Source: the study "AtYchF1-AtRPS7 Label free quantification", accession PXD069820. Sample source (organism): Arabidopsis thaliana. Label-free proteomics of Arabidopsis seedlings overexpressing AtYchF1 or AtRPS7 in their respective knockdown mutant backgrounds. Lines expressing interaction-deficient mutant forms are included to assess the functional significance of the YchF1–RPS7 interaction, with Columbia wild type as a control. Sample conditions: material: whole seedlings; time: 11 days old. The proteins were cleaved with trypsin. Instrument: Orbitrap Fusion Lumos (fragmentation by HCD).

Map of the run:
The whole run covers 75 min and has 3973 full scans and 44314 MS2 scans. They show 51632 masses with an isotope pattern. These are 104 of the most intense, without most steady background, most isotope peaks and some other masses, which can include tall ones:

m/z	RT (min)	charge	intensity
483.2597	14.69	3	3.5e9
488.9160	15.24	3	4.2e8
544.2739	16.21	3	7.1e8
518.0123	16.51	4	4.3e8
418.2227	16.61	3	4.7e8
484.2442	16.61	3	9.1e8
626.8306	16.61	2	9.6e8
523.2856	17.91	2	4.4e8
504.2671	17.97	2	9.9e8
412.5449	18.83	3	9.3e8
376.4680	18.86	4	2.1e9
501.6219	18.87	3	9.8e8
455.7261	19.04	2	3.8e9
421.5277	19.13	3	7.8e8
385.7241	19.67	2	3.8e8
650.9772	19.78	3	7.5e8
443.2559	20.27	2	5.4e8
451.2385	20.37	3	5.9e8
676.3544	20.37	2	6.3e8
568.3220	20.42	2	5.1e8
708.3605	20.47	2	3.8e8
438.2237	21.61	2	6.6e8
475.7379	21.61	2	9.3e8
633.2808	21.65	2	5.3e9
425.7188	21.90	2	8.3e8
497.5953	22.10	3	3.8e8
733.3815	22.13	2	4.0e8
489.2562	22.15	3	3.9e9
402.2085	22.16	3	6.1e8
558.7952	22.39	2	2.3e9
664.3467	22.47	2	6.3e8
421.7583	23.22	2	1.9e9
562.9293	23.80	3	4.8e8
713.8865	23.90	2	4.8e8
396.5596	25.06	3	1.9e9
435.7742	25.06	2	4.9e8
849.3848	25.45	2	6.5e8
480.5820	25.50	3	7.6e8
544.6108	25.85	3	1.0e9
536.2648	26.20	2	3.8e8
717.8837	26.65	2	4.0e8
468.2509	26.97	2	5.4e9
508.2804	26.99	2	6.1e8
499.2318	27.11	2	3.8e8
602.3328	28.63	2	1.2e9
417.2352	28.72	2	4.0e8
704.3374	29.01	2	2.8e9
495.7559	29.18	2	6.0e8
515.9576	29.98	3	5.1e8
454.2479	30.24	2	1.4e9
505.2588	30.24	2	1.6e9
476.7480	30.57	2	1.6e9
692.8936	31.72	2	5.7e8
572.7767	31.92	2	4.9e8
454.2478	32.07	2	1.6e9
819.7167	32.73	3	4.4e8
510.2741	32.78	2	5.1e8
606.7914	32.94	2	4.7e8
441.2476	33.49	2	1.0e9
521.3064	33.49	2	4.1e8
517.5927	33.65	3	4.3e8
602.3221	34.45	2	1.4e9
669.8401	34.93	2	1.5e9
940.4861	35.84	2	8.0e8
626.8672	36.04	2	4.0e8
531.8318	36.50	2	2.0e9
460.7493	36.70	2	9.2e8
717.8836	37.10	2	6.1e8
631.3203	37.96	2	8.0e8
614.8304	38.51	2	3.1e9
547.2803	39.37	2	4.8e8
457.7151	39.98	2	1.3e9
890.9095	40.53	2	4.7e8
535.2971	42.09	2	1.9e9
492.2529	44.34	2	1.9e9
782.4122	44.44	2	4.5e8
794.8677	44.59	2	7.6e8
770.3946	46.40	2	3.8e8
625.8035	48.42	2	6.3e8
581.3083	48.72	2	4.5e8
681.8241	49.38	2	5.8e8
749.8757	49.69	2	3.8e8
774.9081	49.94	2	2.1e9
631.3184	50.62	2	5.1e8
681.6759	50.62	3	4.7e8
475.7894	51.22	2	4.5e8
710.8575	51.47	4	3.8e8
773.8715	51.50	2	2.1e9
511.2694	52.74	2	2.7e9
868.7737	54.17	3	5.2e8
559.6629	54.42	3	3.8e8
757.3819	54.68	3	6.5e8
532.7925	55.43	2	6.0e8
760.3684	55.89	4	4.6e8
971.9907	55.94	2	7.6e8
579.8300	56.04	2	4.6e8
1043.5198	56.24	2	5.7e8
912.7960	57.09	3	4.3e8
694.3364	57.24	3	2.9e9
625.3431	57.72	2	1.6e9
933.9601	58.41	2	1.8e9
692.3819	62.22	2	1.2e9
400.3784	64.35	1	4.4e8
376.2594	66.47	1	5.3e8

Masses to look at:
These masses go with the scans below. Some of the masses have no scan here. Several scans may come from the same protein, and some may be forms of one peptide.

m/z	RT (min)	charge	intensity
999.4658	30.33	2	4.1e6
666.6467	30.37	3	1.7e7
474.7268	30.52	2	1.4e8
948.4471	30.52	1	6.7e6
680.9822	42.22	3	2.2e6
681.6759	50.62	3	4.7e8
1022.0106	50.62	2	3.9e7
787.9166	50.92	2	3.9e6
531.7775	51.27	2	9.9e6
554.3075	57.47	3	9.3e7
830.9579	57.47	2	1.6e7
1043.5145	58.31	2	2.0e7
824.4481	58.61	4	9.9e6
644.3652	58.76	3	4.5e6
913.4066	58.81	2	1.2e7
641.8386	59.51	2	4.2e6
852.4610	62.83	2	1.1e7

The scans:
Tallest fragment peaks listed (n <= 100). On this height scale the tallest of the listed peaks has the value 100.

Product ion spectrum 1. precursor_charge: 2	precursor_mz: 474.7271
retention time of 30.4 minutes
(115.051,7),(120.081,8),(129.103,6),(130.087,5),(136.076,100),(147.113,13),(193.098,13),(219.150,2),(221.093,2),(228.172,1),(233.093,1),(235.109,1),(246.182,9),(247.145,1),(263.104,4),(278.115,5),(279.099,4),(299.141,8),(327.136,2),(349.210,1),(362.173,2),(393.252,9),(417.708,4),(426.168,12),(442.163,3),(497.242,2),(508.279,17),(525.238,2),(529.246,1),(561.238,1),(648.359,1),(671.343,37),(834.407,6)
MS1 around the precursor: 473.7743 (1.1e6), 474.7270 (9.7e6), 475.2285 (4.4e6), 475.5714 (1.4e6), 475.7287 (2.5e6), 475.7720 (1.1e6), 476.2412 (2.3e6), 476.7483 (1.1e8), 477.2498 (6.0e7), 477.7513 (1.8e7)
Possible sequences:
1. GGYYDFVK (prob. 99%)
Source protein: Beta carbonic anhydrase 1, chloroplastic (BCA1, P27140)
Peaks accounted for: b2 (115.051); imm. F (120.081); y1-18 (129.103); y1-17 (130.087); imm. Y (136.076); y1 (147.113); internal GY-28 (193.098); internal FV-28 (219.150); internal GY (221.093); y2-18 (228.172); internal DF-28 (235.109); y2 (246.182); internal FV (247.145); internal DF (263.104); b3 (278.115); internal YD (279.099); internal YY-28 (299.141); internal YY (327.136); internal DFV (362.173); y3 (393.252); y6^2 (417.708); internal YDF (426.168); internal YYD (442.163); y4 (508.279); internal YDFV (525.238); y5 (671.343); y6 (834.407)

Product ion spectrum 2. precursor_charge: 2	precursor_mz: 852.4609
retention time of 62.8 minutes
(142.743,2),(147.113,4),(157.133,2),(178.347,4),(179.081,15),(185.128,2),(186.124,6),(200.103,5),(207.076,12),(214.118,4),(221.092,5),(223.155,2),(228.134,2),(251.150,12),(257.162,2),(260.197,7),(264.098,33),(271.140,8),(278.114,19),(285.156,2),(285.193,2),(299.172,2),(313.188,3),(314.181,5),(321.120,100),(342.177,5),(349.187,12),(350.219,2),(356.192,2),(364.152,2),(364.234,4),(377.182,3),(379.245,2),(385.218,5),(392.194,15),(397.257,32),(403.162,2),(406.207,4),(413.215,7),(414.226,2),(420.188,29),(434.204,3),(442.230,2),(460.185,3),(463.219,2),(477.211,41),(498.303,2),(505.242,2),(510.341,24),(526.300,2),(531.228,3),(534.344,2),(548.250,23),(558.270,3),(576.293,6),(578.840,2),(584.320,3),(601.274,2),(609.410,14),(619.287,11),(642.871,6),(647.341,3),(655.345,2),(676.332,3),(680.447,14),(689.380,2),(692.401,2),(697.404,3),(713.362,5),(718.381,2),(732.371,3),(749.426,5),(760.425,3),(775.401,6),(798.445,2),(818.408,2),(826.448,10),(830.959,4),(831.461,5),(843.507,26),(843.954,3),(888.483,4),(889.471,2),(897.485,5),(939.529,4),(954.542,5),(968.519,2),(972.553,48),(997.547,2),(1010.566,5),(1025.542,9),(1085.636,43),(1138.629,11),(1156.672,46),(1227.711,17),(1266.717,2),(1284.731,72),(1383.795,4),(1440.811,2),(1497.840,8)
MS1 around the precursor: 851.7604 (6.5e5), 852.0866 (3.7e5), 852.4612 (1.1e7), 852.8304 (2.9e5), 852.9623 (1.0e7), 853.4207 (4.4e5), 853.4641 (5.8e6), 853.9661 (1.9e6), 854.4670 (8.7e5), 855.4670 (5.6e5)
Possible sequences:
1. [+43.0058]-YGGVGAAIEYAVLHLK (prob. 90%)
Source protein: Beta carbonic anhydrase 1, chloroplastic (BCA1, P27140)
Peaks accounted for: y1 (147.113); internal AI-28 (157.133); a1 (179.081); internal AI (185.128); internal GAA (200.103); b1 (207.076); internal GGV (214.118); internal LH-28 (223.155); internal VGA (228.134); internal LH (251.150); y2 (260.197); b2 (264.098); internal GGVG (271.140); internal GVGA (285.156); internal VGAA (299.172); internal GAAI (313.188); b3 (321.120); internal VLH (350.219); internal EYA (364.152); internal LHL (364.234); y3-18 (379.245); a4 (392.194); y3 (397.257); b4 (420.188); internal EYAV (463.219); b5 (477.211); y4 (510.341); b6 (548.250); y10^2 (578.840); b7-18 (601.274); y5 (609.410); b7 (619.287); y12^2 (642.871); y6 (680.447); y13^2 (692.401); b8 (732.371); y15^2 (749.426); y7 (843.507); p-17^2 (843.954); y8-18 (954.542); y8 (972.553); y9 (1085.636); y10 (1156.672); y11 (1227.711); y12-18 (1266.717); y12 (1284.731); y13 (1383.795); y14 (1440.811); y15 (1497.840)

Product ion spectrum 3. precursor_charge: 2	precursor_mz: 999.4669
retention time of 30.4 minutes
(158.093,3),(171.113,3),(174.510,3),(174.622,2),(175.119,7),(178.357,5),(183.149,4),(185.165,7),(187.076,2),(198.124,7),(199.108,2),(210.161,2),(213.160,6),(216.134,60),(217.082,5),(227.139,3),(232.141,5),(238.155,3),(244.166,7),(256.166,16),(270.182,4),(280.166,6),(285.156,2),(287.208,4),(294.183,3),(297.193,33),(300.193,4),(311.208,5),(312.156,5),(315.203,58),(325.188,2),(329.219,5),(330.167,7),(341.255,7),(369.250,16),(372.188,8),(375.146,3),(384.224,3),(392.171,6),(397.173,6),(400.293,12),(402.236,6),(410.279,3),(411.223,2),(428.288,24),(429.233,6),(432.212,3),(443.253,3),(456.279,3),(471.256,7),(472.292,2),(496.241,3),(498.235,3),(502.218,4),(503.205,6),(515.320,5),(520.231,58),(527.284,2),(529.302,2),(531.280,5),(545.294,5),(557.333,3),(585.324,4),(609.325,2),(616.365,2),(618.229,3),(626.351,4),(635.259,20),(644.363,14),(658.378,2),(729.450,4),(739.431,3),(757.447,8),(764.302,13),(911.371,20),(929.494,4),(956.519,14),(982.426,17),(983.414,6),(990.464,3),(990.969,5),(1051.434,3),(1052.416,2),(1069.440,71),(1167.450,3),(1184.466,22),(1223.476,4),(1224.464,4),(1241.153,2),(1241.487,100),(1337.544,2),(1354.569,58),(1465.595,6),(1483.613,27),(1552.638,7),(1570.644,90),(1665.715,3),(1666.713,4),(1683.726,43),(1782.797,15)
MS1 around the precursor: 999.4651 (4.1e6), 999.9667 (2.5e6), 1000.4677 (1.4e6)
Possible sequences:
1. SKVISELGDSAFEDQC[+57.0215]GR (prob. 99%)
Source protein: Beta carbonic anhydrase 1, chloroplastic (BCA1, P27140)
Peaks accounted for: y1-17 (158.093); internal LG (171.113); y1 (175.119); internal VI-28 (185.165); b2-18 (198.124); b2-17 (199.108); internal VI (213.160); b2 (216.134); internal SE (217.082); y2 (232.141); a3 (287.208); b3-18 (297.193); internal VIS (300.193); internal ISE-18 (312.156); b3 (315.203); internal ISE (330.167); internal KVI (341.255); y3-17 (375.146); y3 (392.171); a4 (400.293); b4-18 (410.279); b4 (428.288); internal VISE (429.233); internal ISEL (443.253); y4-18 (502.218); y4-17 (503.205); b5 (515.320); y4 (520.231); a6 (616.365); y5-17 (618.229); b6-18 (626.351); y5 (635.259); b6 (644.363); a7 (729.450); b7-18 (739.431); b7 (757.447); y6 (764.302); y7 (911.371); b9 (929.494); p-18^2 (990.464); p-18^2 13C (990.969); y9-18 (1051.434); y9-17 (1052.416); y9 (1069.440); y10-17 (1167.450); y10 (1184.466); y11-18 (1223.476); y11-17 (1224.464); y11 (1241.487); y12-17 (1337.544); y12 (1354.569); y13-18 (1465.595); y13 (1483.613); y14-18 (1552.638); y14 (1570.644); y15-18 (1665.715); y15-17 (1666.713); y15 (1683.726); y16 (1782.797)

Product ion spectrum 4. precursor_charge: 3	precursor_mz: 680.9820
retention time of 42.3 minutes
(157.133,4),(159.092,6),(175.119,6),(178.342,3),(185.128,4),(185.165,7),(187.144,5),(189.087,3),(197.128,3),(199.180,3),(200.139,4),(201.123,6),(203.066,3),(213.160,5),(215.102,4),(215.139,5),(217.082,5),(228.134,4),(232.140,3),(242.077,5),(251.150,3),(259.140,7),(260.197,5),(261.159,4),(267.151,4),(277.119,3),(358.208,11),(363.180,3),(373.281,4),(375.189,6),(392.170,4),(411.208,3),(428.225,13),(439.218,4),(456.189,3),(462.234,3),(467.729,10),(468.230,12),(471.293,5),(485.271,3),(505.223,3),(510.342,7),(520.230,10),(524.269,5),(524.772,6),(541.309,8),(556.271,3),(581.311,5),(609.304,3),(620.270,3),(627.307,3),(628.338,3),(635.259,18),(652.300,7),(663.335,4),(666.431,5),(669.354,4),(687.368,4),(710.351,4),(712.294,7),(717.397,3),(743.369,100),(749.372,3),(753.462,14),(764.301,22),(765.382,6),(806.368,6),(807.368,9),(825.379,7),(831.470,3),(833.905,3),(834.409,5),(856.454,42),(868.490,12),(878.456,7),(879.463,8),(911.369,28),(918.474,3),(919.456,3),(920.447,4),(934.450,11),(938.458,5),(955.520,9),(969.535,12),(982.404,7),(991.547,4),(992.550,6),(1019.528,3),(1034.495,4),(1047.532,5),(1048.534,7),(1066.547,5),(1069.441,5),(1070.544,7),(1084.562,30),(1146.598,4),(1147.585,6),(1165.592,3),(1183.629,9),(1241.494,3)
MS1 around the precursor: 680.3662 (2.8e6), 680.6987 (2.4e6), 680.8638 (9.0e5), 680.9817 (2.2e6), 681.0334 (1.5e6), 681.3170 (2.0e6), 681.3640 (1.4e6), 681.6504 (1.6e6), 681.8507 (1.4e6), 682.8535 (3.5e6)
Compared with scan 3, this peptide measures about 43.00 Da heavier. Shared peaks include that scan's y2, y3, y4, y5, y6, y7, y9 and y11. Shifted by that mass: that scan's b2 to 259.140, b3 to 358.208, b4 to 471.293, b6 to 687.368.
Possible sequences:
1. [+43.0058]-SKVISELGDSAFEDQC[+57.0215]GR (prob. 55%)
2. SK[+43.0058]VISELGDSAFEDQC[+57.0215]GR (prob. 35%)
Source protein: Beta carbonic anhydrase 1, chloroplastic (BCA1, P27140)
Peaks accounted for under the best match: y1 (175.119); y2 (232.140); b2 (259.140); b3 (358.208); y3 (392.170); y7^2 (456.189); b4 (471.293); y4 (520.230); y5 (635.259); b6-18 (669.354); b6 (687.368); y6 (764.301); b15^2 (825.379); y7 (911.369); y8 (982.404); y9 (1069.441); y11 (1241.494)

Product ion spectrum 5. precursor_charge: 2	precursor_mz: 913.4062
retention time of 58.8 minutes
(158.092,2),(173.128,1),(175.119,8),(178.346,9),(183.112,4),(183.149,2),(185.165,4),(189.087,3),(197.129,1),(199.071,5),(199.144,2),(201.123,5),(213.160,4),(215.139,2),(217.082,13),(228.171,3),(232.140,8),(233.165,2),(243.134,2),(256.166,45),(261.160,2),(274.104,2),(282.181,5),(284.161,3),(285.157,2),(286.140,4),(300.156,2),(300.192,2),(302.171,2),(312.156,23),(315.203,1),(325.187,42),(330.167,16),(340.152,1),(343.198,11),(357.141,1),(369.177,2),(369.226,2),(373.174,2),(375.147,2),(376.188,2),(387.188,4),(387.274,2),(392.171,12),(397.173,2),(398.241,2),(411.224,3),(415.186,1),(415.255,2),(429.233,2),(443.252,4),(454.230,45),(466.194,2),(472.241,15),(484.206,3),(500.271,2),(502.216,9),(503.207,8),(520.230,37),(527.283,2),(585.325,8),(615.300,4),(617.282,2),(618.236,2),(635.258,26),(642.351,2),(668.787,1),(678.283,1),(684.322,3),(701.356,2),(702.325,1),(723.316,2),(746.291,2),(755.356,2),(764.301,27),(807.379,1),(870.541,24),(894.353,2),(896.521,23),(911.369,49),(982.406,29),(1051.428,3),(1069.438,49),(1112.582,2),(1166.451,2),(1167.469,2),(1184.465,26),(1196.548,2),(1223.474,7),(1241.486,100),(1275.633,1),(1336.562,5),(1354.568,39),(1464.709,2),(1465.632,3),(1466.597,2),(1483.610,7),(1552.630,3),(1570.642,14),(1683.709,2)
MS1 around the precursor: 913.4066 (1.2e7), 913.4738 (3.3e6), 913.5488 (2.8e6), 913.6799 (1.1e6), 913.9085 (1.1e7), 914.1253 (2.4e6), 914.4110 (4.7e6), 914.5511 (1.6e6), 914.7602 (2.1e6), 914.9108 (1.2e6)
Relative to scan 3, the neutral mass is about 172.12 Da lighter. Recurring here: that scan's y6, y7, y9, y10, y11, y12, y13 and y14. Moved by the same mass: scan 3's b4 to 256.166 (b2 here), b5 to 343.198 (b3 here), b6 to 472.241 (b4 here), b7 to 585.325 (b5 here).
Possible sequences:
1. [+43.0058]-VISELGDSAFEDQC[+57.0215]GR (prob. 90%)
Source protein: Beta carbonic anhydrase 1, chloroplastic (BCA1, P27140)
Peaks accounted for: y1-17 (158.092); internal IS-28 (173.128); y1 (175.119); internal IS-18 (183.112); internal SE-28 (189.087); internal SE-18 (199.071); internal IS (201.123); internal EL-28 (215.139); internal SE (217.082); a2 (228.171); y2 (232.140); internal EL (243.134); b2 (256.166); internal DSA (274.104); internal LGD (286.140); internal ELG (300.156); internal ISE-18 (312.156); a3 (315.203); b3-18 (325.187); internal ISE (330.167); b3 (343.198); internal LGDS (373.174); y3-17 (375.147); internal SELG (387.188); y3 (392.171); internal ELGD (415.186); internal ISEL (443.252); b4-18 (454.230); b4 (472.241); y4-18 (502.216); y4-17 (503.207); y4 (520.230); b5 (585.325); y5-17 (618.236); y5 (635.258); b6 (642.351); y12-18^2 (668.787); y6-18 (746.291); y6 (764.301); y7 (911.369); y8 (982.406); y9-18 (1051.428); y9 (1069.438); y10-18 (1166.451); y10 (1184.465); y11-18 (1223.474); y11 (1241.486); y12-18 (1336.562); y12 (1354.568); y13-17 (1466.597); y13 (1483.610); y14-18 (1552.630); y14 (1570.642)

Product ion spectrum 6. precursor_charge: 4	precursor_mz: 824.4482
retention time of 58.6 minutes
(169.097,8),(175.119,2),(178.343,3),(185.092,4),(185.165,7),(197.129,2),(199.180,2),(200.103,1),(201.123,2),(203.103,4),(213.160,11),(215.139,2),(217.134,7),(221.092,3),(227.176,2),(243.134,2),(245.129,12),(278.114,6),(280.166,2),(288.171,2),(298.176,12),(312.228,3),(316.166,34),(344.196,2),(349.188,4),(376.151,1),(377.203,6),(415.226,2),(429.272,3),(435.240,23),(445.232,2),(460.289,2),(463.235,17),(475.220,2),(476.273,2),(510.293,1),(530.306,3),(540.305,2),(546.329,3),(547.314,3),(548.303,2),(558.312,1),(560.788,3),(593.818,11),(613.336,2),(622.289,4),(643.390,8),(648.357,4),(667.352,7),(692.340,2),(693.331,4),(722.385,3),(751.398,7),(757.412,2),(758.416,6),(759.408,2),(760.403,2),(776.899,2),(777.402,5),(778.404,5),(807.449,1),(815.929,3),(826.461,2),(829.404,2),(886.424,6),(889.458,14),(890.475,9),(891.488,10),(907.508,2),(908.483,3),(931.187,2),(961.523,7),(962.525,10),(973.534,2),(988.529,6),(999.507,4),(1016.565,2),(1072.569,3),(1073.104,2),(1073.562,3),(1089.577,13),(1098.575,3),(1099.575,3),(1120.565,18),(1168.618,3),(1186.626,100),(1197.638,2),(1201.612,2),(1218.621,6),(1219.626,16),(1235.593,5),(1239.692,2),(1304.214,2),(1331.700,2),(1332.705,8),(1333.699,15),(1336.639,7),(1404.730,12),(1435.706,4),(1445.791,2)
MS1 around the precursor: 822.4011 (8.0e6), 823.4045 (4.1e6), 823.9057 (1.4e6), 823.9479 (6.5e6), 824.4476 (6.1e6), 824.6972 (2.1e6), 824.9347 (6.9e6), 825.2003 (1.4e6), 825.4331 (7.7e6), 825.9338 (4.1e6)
Possible sequences:
1. YGGVGAAIEYAVLHLKVENIVVIGHSAC[+57.0215]GGIK (prob. 90%)
Source protein: Beta carbonic anhydrase 1, chloroplastic (BCA1, P27140)
Peaks accounted for: b2 (221.092); b3 (278.114); b16^3 (548.303); y7 (692.340); y15^2 (777.402); y23^3 (826.461); y8 (829.404); y9 (886.424); y28^3 (973.534); y10 (999.507); y11 (1098.575); y11 13C (1099.575); y12 (1197.638)
Further peaks fit a co-eluting peptide: TTLLEQALETAVTEK (2+), giving b2 (203.103); y3 (377.203); b4 (429.272); y4 (476.273); b5 (558.312); y6 (648.357); b7 (757.412); y9 (961.523); y10 (1089.577); y11 (1218.621); y12 (1331.700)

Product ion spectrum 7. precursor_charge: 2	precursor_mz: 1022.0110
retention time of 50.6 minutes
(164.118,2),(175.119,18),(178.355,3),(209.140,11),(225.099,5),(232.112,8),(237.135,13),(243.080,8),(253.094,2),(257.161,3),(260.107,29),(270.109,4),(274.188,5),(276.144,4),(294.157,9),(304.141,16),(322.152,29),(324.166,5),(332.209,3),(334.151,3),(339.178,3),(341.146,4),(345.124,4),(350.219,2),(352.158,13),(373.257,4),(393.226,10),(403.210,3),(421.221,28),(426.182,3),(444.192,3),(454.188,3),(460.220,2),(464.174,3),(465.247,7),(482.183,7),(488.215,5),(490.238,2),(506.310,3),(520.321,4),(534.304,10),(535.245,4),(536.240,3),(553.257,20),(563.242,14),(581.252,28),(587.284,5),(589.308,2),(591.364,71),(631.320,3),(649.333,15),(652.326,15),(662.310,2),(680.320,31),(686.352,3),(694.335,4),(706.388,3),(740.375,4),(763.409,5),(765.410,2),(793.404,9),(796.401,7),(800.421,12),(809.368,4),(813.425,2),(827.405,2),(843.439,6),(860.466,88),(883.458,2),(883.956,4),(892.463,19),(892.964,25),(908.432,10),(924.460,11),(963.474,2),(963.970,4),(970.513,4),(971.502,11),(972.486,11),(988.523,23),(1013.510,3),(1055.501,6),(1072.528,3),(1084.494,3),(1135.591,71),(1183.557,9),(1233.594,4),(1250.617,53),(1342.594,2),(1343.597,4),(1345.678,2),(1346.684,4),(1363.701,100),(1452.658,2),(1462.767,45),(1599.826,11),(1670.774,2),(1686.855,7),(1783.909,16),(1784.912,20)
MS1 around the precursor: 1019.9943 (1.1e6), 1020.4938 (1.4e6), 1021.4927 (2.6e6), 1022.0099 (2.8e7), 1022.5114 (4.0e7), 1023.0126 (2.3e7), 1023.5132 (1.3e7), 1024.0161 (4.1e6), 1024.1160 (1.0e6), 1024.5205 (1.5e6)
Possible sequences:
1. VC[+57.0215]PSHVLDFQPGDAFVVR (prob. 99%)
Source protein: Beta carbonic anhydrase 1, chloroplastic (BCA1, P27140)
Peaks accounted for: y1 (175.119); internal HV-28 (209.140); internal SH (225.099); a2 (232.112); internal HV (237.135); y2-17 (257.161); b2 (260.107); internal PGD (270.109); y2 (274.188); internal PSH-18 (304.141); internal PSH (322.152); internal SHV (324.166); internal PGDA (341.146); internal C[+57.0215]PS (345.124); internal HVL (350.219); y3 (373.257); internal PSHV (421.221); b4-18 (426.182); b4 (444.192); internal HVLD (465.247); internal C[+57.0215]PSH (482.183); internal DFQP (488.215); y4 (520.321); internal PSHVL (534.304); a5 (553.257); b5-18 (563.242); b5 (581.252); internal PGDAFV (587.284); y5 (591.364); internal PSHVLD (649.333); a6 (652.326); b6-18 (662.310); b6 (680.320); y6 (706.388); y7 (763.409); a7 (765.410); b7 (793.404); y14^2 (800.421); y8-17 (843.439); y8 (860.466); y16-18^2 (883.458); y16-17^2 (883.956); y16^2 (892.463); y16^2 13C (892.964); b8 (908.432); y17-18^2 (963.474); y17-17^2 (963.970); y9-18 (970.513); y9-17 (971.502); y17^2 (972.486); y9 (988.523); b9 (1055.501); y10 (1135.591); b10 (1183.557); y11-17 (1233.594); y11 (1250.617); y12-17 (1346.684); y12 (1363.701); b13 (1452.658); y13 (1462.767); y14 (1599.826); b15 (1670.774); y15 (1686.855); y16 (1783.909); y16 13C (1784.912)

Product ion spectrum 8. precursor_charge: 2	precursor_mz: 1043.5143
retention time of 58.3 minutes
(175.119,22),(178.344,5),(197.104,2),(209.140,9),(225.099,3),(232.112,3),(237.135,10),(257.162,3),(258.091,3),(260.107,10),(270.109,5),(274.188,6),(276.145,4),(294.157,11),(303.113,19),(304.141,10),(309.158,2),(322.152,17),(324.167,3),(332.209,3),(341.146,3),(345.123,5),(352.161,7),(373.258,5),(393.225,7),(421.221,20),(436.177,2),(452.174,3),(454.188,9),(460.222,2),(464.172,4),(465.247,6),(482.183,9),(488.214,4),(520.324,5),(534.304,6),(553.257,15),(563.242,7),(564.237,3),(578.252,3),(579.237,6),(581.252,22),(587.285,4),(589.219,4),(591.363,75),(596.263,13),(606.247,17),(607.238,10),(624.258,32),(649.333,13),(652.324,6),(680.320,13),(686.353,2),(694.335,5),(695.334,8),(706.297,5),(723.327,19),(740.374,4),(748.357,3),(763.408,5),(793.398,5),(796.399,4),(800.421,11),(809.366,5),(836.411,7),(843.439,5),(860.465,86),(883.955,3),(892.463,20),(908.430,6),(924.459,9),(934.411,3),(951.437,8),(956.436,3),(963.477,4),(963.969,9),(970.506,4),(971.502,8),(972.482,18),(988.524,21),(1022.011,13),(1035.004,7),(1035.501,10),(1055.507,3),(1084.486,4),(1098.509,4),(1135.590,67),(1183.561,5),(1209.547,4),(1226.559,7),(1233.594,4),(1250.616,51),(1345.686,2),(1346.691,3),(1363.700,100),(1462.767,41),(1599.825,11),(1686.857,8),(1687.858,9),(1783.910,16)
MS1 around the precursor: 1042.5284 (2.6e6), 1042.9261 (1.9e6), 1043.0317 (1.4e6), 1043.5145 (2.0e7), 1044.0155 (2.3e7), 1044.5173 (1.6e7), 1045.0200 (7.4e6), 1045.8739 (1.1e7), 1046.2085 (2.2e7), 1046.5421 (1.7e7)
Relative to scan 7, the neutral mass is about 43.01 Da heavier. The peaks in common include scan 7's y12, y13, y14, y14^2, y15, y16, y16^2 and y17^2. Moved by the same mass: that scan's b2 to 303.113, b5 to 624.258, b6 to 723.327, b7 to 836.411, b8 to 951.437.
Possible sequences:
1. [+43.0058]-VC[+57.0215]PSHVLDFQPGDAFVVR (prob. 85%)
Source protein: Beta carbonic anhydrase 1, chloroplastic (BCA1, P27140)
Peaks accounted for: y1 (175.119); internal SH-28 (197.104); internal HV-28 (209.140); internal SH (225.099); internal HV (237.135); y2-17 (257.162); internal C[+57.0215]P (258.091); internal PGD (270.109); y2 (274.188); b2 (303.113); internal PSH-18 (304.141); internal PSH (322.152); internal SHV (324.167); internal PGDA (341.146); internal C[+57.0215]PS (345.123); y3 (373.258); internal PSHV (421.221); internal HVLD (465.247); internal C[+57.0215]PSH (482.183); internal DFQP (488.214); y4 (520.324); internal PSHVL (534.304); internal PGDAFV (587.285); y5 (591.363); a5 (596.263); b5-18 (606.247); b5 (624.258); internal PSHVLD (649.333); a6 (695.334); b6 (723.327); y7 (763.408); y14^2 (800.421); b7 (836.411); y8-17 (843.439); y8 (860.465); y16-17^2 (883.955); y16^2 (892.463); b8 (951.437); y17-18^2 (963.477); y17-17^2 (963.969); y9-18 (970.506); y9-17 (971.502); y17^2 (972.482); y9 (988.524); p-17^2 (1035.004); p-17^2 13C (1035.501); b9 (1098.509); y10 (1135.590); b10-17 (1209.547); b10 (1226.559); y11-17 (1233.594); y11 (1250.616); y12-18 (1345.686); y12-17 (1346.691); y12 (1363.700); y13 (1462.767); y14 (1599.825); y15 (1686.857); y15 13C (1687.858); y16 (1783.910)

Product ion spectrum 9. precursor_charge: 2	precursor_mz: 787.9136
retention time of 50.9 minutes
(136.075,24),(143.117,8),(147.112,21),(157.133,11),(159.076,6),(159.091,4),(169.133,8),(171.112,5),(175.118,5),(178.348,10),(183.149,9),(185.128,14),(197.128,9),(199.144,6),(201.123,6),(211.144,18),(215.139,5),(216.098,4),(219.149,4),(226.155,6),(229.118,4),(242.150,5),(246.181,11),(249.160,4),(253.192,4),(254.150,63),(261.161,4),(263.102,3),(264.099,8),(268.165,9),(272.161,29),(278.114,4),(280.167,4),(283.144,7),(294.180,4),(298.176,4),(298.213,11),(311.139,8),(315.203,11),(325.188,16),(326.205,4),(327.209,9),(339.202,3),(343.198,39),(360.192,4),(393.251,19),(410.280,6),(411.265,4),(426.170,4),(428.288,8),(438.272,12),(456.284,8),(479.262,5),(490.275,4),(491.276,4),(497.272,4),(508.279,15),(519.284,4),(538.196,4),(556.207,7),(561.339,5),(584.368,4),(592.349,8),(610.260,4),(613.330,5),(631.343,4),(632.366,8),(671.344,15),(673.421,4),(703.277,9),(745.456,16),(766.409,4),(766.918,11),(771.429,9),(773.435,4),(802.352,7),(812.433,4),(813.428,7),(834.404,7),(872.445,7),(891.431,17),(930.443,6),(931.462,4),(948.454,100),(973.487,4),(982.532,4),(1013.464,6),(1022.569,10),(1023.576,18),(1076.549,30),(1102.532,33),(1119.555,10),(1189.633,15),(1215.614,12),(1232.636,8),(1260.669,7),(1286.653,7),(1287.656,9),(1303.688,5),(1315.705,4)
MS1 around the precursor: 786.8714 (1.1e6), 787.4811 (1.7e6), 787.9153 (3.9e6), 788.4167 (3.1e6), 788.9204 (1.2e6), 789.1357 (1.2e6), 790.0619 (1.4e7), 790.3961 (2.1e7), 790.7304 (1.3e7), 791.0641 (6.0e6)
Relative to scan 1, this peptide measures about 626.37 Da heavier. Shared peaks include that scan's y1, y2, y3, y4, y5 and y6.
Possible sequences:
1. GTLALK[+43.0058]GGYYDFVK (prob. 90%)
Source protein: Beta carbonic anhydrase 1, chloroplastic (BCA1, P27140)
Peaks accounted for: imm. Y (136.075); y1 (147.112); internal LA-28 (157.133); b2 (159.076); internal LA (185.128); internal TL-18 (197.128); internal TL (215.139); y2 (246.181); b3-18 (254.150); internal DF (263.102); b3 (272.161); internal GGY (278.114); internal LAL (298.213); a4 (315.203); b4-18 (325.188); b4 (343.198); y3 (393.251); internal YDF (426.170); a5 (428.288); b5-18 (438.272); b5 (456.284); y4-18 (490.275); y4 (508.279); y5 (671.344); y6 (834.404); y7 (891.431); y8-18 (930.443); y8 (948.454); y9-17 (1102.532); y9 (1119.555); y10-17 (1215.614); y10 (1232.636); y11-17 (1286.653); y11-17 13C (1287.656); y11 (1303.688)

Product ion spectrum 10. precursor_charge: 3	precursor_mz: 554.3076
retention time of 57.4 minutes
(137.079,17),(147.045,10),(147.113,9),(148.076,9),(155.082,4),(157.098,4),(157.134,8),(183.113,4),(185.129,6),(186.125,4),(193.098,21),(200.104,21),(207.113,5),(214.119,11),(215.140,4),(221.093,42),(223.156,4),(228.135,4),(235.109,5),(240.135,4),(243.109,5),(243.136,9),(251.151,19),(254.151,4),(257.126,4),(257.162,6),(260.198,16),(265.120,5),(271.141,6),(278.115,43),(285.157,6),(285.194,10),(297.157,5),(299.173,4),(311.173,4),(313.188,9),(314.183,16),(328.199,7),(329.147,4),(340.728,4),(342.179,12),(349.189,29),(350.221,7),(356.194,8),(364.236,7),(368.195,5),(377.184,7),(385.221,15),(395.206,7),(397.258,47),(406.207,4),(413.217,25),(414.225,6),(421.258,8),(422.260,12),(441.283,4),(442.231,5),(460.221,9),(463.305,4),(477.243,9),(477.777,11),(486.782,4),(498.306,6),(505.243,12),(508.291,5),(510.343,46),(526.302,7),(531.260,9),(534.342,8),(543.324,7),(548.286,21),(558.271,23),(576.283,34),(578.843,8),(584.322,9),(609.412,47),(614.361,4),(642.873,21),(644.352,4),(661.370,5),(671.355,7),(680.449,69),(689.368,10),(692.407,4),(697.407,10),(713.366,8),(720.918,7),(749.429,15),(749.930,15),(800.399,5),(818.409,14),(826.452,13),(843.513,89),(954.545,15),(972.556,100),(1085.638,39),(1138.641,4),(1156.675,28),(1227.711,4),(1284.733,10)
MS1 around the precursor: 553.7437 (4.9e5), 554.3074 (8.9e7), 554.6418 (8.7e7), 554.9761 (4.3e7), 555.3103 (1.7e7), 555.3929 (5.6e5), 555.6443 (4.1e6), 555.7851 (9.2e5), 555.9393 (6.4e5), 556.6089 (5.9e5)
Against scan 2, this peptide measures about 43.01 Da lighter. Recurring here: that scan's y9, y10, y10^2, y11, y12, y12^2, y13^2 and y15^2. Moved by the same mass: that scan's b2 to 221.093, b3 to 278.115, b4 to 377.184, b6 to 505.243, b7 to 576.283.
Possible sequences:
1. YGGVGAAIEYAVLHLK (prob. 99%)
Source protein: Beta carbonic anhydrase 1, chloroplastic (BCA1, P27140)
Peaks accounted for: y1 (147.113); internal GV (157.098); internal AI-28 (157.134); internal AI (185.129); a2 (193.098); internal GAA (200.104); internal YA-28 (207.113); internal GGV (214.119); internal IE-28 (215.140); b2 (221.093); internal LH-28 (223.156); internal VGA (228.135); internal YA (235.109); internal IE (243.136); internal LH (251.151); y2 (260.198); internal GGVG (271.141); b3 (278.115); internal GVGA (285.157); internal VGAA (299.173); internal GAAI (313.188); y6^2 (340.728); a4 (349.189); internal VLH (350.221); internal LHL (364.236); b4 (377.184); y3 (397.258); internal AVLH (421.258); y7^2 (422.260); internal VLHL (463.305); y8-18^2 (477.777); y8^2 (486.782); b6 (505.243); y4 (510.343); y9^2 (543.324); a7 (548.286); b7-18 (558.271); b7 (576.283); y10^2 (578.843); y5 (609.412); y11^2 (614.361); y12^2 (642.873); a8 (661.370); b8-18 (671.355); y6 (680.449); b8 (689.368); y13^2 (692.407); y14^2 (720.918); y15^2 (749.429); y15^2 13C (749.930); b9-18 (800.399); b9 (818.409); y7 (843.513); y8-18 (954.545); y8 (972.556); y9 (1085.638); y10 (1156.675); y11 (1227.711); y12 (1284.733)

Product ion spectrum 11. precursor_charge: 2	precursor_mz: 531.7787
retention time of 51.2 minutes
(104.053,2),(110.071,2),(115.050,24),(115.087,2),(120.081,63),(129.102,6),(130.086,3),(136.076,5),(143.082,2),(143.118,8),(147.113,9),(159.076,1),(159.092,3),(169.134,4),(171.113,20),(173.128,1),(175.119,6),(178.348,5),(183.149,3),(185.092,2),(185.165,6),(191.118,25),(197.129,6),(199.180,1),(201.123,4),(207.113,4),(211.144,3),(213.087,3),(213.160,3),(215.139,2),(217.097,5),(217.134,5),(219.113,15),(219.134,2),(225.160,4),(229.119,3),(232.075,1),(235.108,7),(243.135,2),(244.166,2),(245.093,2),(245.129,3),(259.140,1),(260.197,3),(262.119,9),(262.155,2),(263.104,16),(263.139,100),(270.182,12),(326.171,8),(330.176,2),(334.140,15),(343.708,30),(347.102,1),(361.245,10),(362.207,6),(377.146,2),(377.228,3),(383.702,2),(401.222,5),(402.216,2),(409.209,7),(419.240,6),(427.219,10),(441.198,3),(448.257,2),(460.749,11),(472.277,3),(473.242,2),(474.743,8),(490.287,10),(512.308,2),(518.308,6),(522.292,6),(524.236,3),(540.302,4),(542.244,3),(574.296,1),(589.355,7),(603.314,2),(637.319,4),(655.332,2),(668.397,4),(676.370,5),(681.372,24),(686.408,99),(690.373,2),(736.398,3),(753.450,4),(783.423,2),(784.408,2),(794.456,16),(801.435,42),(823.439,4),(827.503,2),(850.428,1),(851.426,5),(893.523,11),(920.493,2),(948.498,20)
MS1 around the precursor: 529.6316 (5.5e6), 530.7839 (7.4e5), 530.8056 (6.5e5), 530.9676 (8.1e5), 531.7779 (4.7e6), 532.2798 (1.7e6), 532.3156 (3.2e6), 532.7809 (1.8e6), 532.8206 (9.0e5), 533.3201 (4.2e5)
Possible sequences:
1. [+43.0058]-AFDPVETIK (prob. 70%)
Source protein: Beta carbonic anhydrase 1, chloroplastic (BCA1, P27140), if the peptide is right
Peaks accounted for: b1 (115.050); imm. F (120.081); y1-18 (129.102); y1-17 (130.086); y1 (147.113); internal PV-28 (169.134); internal DP-28 (185.092); internal PV (197.129); internal VE-28 (201.123); internal DP (213.087); internal TI (215.139); internal VE (229.119); internal FD-28 (235.108); y2 (260.197); b2 (262.119); internal FD (263.104); internal PVE (326.171); y6^2 (343.708); y3 (361.245); b3 (377.146); y7^2 (401.222); internal PVET (427.219); internal DPVE (441.198); y4-18 (472.277); y4 (490.287); internal PVETI (540.302); y5 (589.355); y6-18 (668.397); y6 (686.408); y7-18 (783.423); y7-17 (784.408); y7 (801.435); y8 (948.498)

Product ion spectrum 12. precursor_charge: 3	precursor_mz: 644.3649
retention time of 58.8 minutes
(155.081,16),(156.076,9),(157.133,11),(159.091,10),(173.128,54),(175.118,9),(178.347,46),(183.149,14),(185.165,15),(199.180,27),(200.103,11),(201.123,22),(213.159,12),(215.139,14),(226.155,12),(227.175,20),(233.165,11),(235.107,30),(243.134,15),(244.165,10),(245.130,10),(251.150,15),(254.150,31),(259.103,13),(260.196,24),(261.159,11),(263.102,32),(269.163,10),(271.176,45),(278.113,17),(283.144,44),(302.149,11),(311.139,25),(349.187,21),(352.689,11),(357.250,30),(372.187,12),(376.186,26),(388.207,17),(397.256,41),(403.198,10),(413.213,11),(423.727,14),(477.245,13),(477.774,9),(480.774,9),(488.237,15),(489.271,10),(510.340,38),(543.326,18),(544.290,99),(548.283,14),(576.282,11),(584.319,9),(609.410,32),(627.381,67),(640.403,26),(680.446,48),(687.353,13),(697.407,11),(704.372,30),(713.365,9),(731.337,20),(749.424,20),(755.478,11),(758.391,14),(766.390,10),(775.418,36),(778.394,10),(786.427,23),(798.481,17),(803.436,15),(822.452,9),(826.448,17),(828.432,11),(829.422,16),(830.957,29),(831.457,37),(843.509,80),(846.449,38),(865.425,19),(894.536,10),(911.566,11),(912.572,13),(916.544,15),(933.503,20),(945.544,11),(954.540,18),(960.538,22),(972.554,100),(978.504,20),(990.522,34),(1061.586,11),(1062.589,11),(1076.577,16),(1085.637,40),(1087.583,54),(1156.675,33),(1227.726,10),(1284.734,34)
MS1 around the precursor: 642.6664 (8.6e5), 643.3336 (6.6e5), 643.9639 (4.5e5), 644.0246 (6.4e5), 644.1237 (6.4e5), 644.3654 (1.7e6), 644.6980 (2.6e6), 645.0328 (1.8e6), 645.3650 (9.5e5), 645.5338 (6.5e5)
Compared with scan 2, the neutral mass is about 227.17 Da heavier. Recurring here: that scan's y5, y6, y7, y8, y9, y10, y12 and y15^2. Moved by the same mass: that scan's b3 to 548.283 (b5 here), b5 to 704.372 (b7 here), b7 to 846.449 (b9 here).
Possible sequences:
1. [+43.0058]-VKYGGVGAAIEYAVLHLK (prob. 80%)
Source protein: Beta carbonic anhydrase 1, chloroplastic (BCA1, P27140), if the peptide is right
Peaks accounted for: internal GAA (200.103); b2-17 (254.150); y2 (260.196); b2 (271.176); internal YGG (278.113); internal KYG (349.187); b7^2 (352.689); b8^2 (388.207); y3 (397.256); b9^2 (423.727); y8-18^2 (477.774); y4 (510.340); y9^2 (543.326); b5 (548.283); y5 (609.410); y6 (680.446); b7-17 (687.353); b7 (704.372); y15^2 (749.424); b8-17 (758.391); y16-17^2 (822.452); b9-18 (828.432); b9-17 (829.422); y16^2 (830.957); y16^2 13C (831.457); y7 (843.509); b9 (846.449); y8-18 (954.540); y8 (972.554); y9 (1085.637); y10 (1156.675); y12 (1284.734)

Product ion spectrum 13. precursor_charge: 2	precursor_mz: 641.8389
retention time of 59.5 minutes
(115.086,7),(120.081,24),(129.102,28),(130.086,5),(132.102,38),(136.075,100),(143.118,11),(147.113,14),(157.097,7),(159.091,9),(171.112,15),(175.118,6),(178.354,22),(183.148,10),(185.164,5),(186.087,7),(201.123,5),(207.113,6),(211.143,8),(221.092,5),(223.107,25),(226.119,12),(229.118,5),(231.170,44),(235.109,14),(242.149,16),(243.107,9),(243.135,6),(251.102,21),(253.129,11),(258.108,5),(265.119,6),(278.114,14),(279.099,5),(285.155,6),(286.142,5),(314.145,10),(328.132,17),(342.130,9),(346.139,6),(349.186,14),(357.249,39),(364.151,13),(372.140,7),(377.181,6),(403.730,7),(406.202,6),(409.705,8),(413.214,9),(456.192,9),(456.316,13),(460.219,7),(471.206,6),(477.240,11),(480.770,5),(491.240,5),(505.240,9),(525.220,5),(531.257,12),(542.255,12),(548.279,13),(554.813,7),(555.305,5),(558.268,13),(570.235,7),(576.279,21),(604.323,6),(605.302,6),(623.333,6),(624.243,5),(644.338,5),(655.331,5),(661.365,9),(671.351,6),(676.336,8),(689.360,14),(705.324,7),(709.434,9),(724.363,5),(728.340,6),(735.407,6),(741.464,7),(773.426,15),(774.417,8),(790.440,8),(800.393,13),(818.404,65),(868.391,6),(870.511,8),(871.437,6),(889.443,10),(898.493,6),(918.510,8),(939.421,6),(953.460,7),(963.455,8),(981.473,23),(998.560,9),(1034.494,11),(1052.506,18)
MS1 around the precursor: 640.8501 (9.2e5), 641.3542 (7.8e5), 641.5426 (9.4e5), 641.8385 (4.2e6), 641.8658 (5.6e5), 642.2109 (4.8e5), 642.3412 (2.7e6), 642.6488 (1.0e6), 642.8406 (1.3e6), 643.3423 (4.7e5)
Relative to scan 10, the neutral mass is about 378.24 Da lighter. The peaks in common include that scan's b2, b3, b4, b6, b7, b8 and b9. Shifted by that mass: scan 10's y4 to 132.102 (y1 here), y5 to 231.170 (y2 here).
Possible sequences:
1. YGGVGAAIEYAVL (prob. 99%)
Source protein: Beta carbonic anhydrase 1, chloroplastic (BCA1, P27140)
Peaks accounted for: y1 (132.102); imm. Y (136.075); b2 (221.092); y2 (231.170); b3 (278.114); internal GVGA (285.155); internal EYA-18 (346.139); a4 (349.186); internal EYA (364.151); b4 (377.181); b6 (505.240); a7 (548.279); b7-18 (558.268); b7 (576.279); a8 (661.365); b8-18 (671.351); b8 (689.360); b9-18 (800.393); b9 (818.404); b10-18 (963.455); b10 (981.473); b11-18 (1034.494); b11 (1052.506)

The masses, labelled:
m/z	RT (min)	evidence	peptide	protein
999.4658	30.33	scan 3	SKVISELGDSAFEDQC[+57.0215]GR	BCA1
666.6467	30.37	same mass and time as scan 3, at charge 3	SKVISELGDSAFEDQC[+57.0215]GR	BCA1
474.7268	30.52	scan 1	GGYYDFVK	BCA1
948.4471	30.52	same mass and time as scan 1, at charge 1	GGYYDFVK	BCA1
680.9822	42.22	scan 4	[+43.0058]-SKVISELGDSAFEDQC[+57.0215]GR (site uncertain)	BCA1
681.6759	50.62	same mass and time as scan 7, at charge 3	VC[+57.0215]PSHVLDFQPGDAFVVR	BCA1
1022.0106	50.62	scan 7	VC[+57.0215]PSHVLDFQPGDAFVVR	BCA1
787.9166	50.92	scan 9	GTLALK[+43.0058]GGYYDFVK	BCA1
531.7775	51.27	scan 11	[+43.0058]-AFDPVETIK (uncertain)	BCA1, if the peptide is right
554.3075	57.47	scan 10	YGGVGAAIEYAVLHLK	BCA1
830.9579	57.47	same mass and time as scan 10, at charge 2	YGGVGAAIEYAVLHLK	BCA1
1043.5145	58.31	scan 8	[+43.0058]-VC[+57.0215]PSHVLDFQPGDAFVVR	BCA1
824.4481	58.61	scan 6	YGGVGAAIEYAVLHLKVENIVVIGHSAC[+57.0215]GGIK	BCA1
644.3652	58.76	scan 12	[+43.0058]-VKYGGVGAAIEYAVLHLK (uncertain)	BCA1, if the peptide is right
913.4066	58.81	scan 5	[+43.0058]-VISELGDSAFEDQC[+57.0215]GR	BCA1
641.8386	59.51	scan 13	YGGVGAAIEYAVL	BCA1
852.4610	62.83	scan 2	[+43.0058]-YGGVGAAIEYAVLHLK	BCA1

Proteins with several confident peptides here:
- Scans 1, 2, 3, 4, 5, 6, 7, 8, 9, 10 and 13: 8 peptides of Beta carbonic anhydrase 1, chloroplastic (BCA1, P27140). These scans cover residues 172-189, 203-234, 262-279 and 305-318 of its 347 residues. Scans 11 and 12 may belong here too.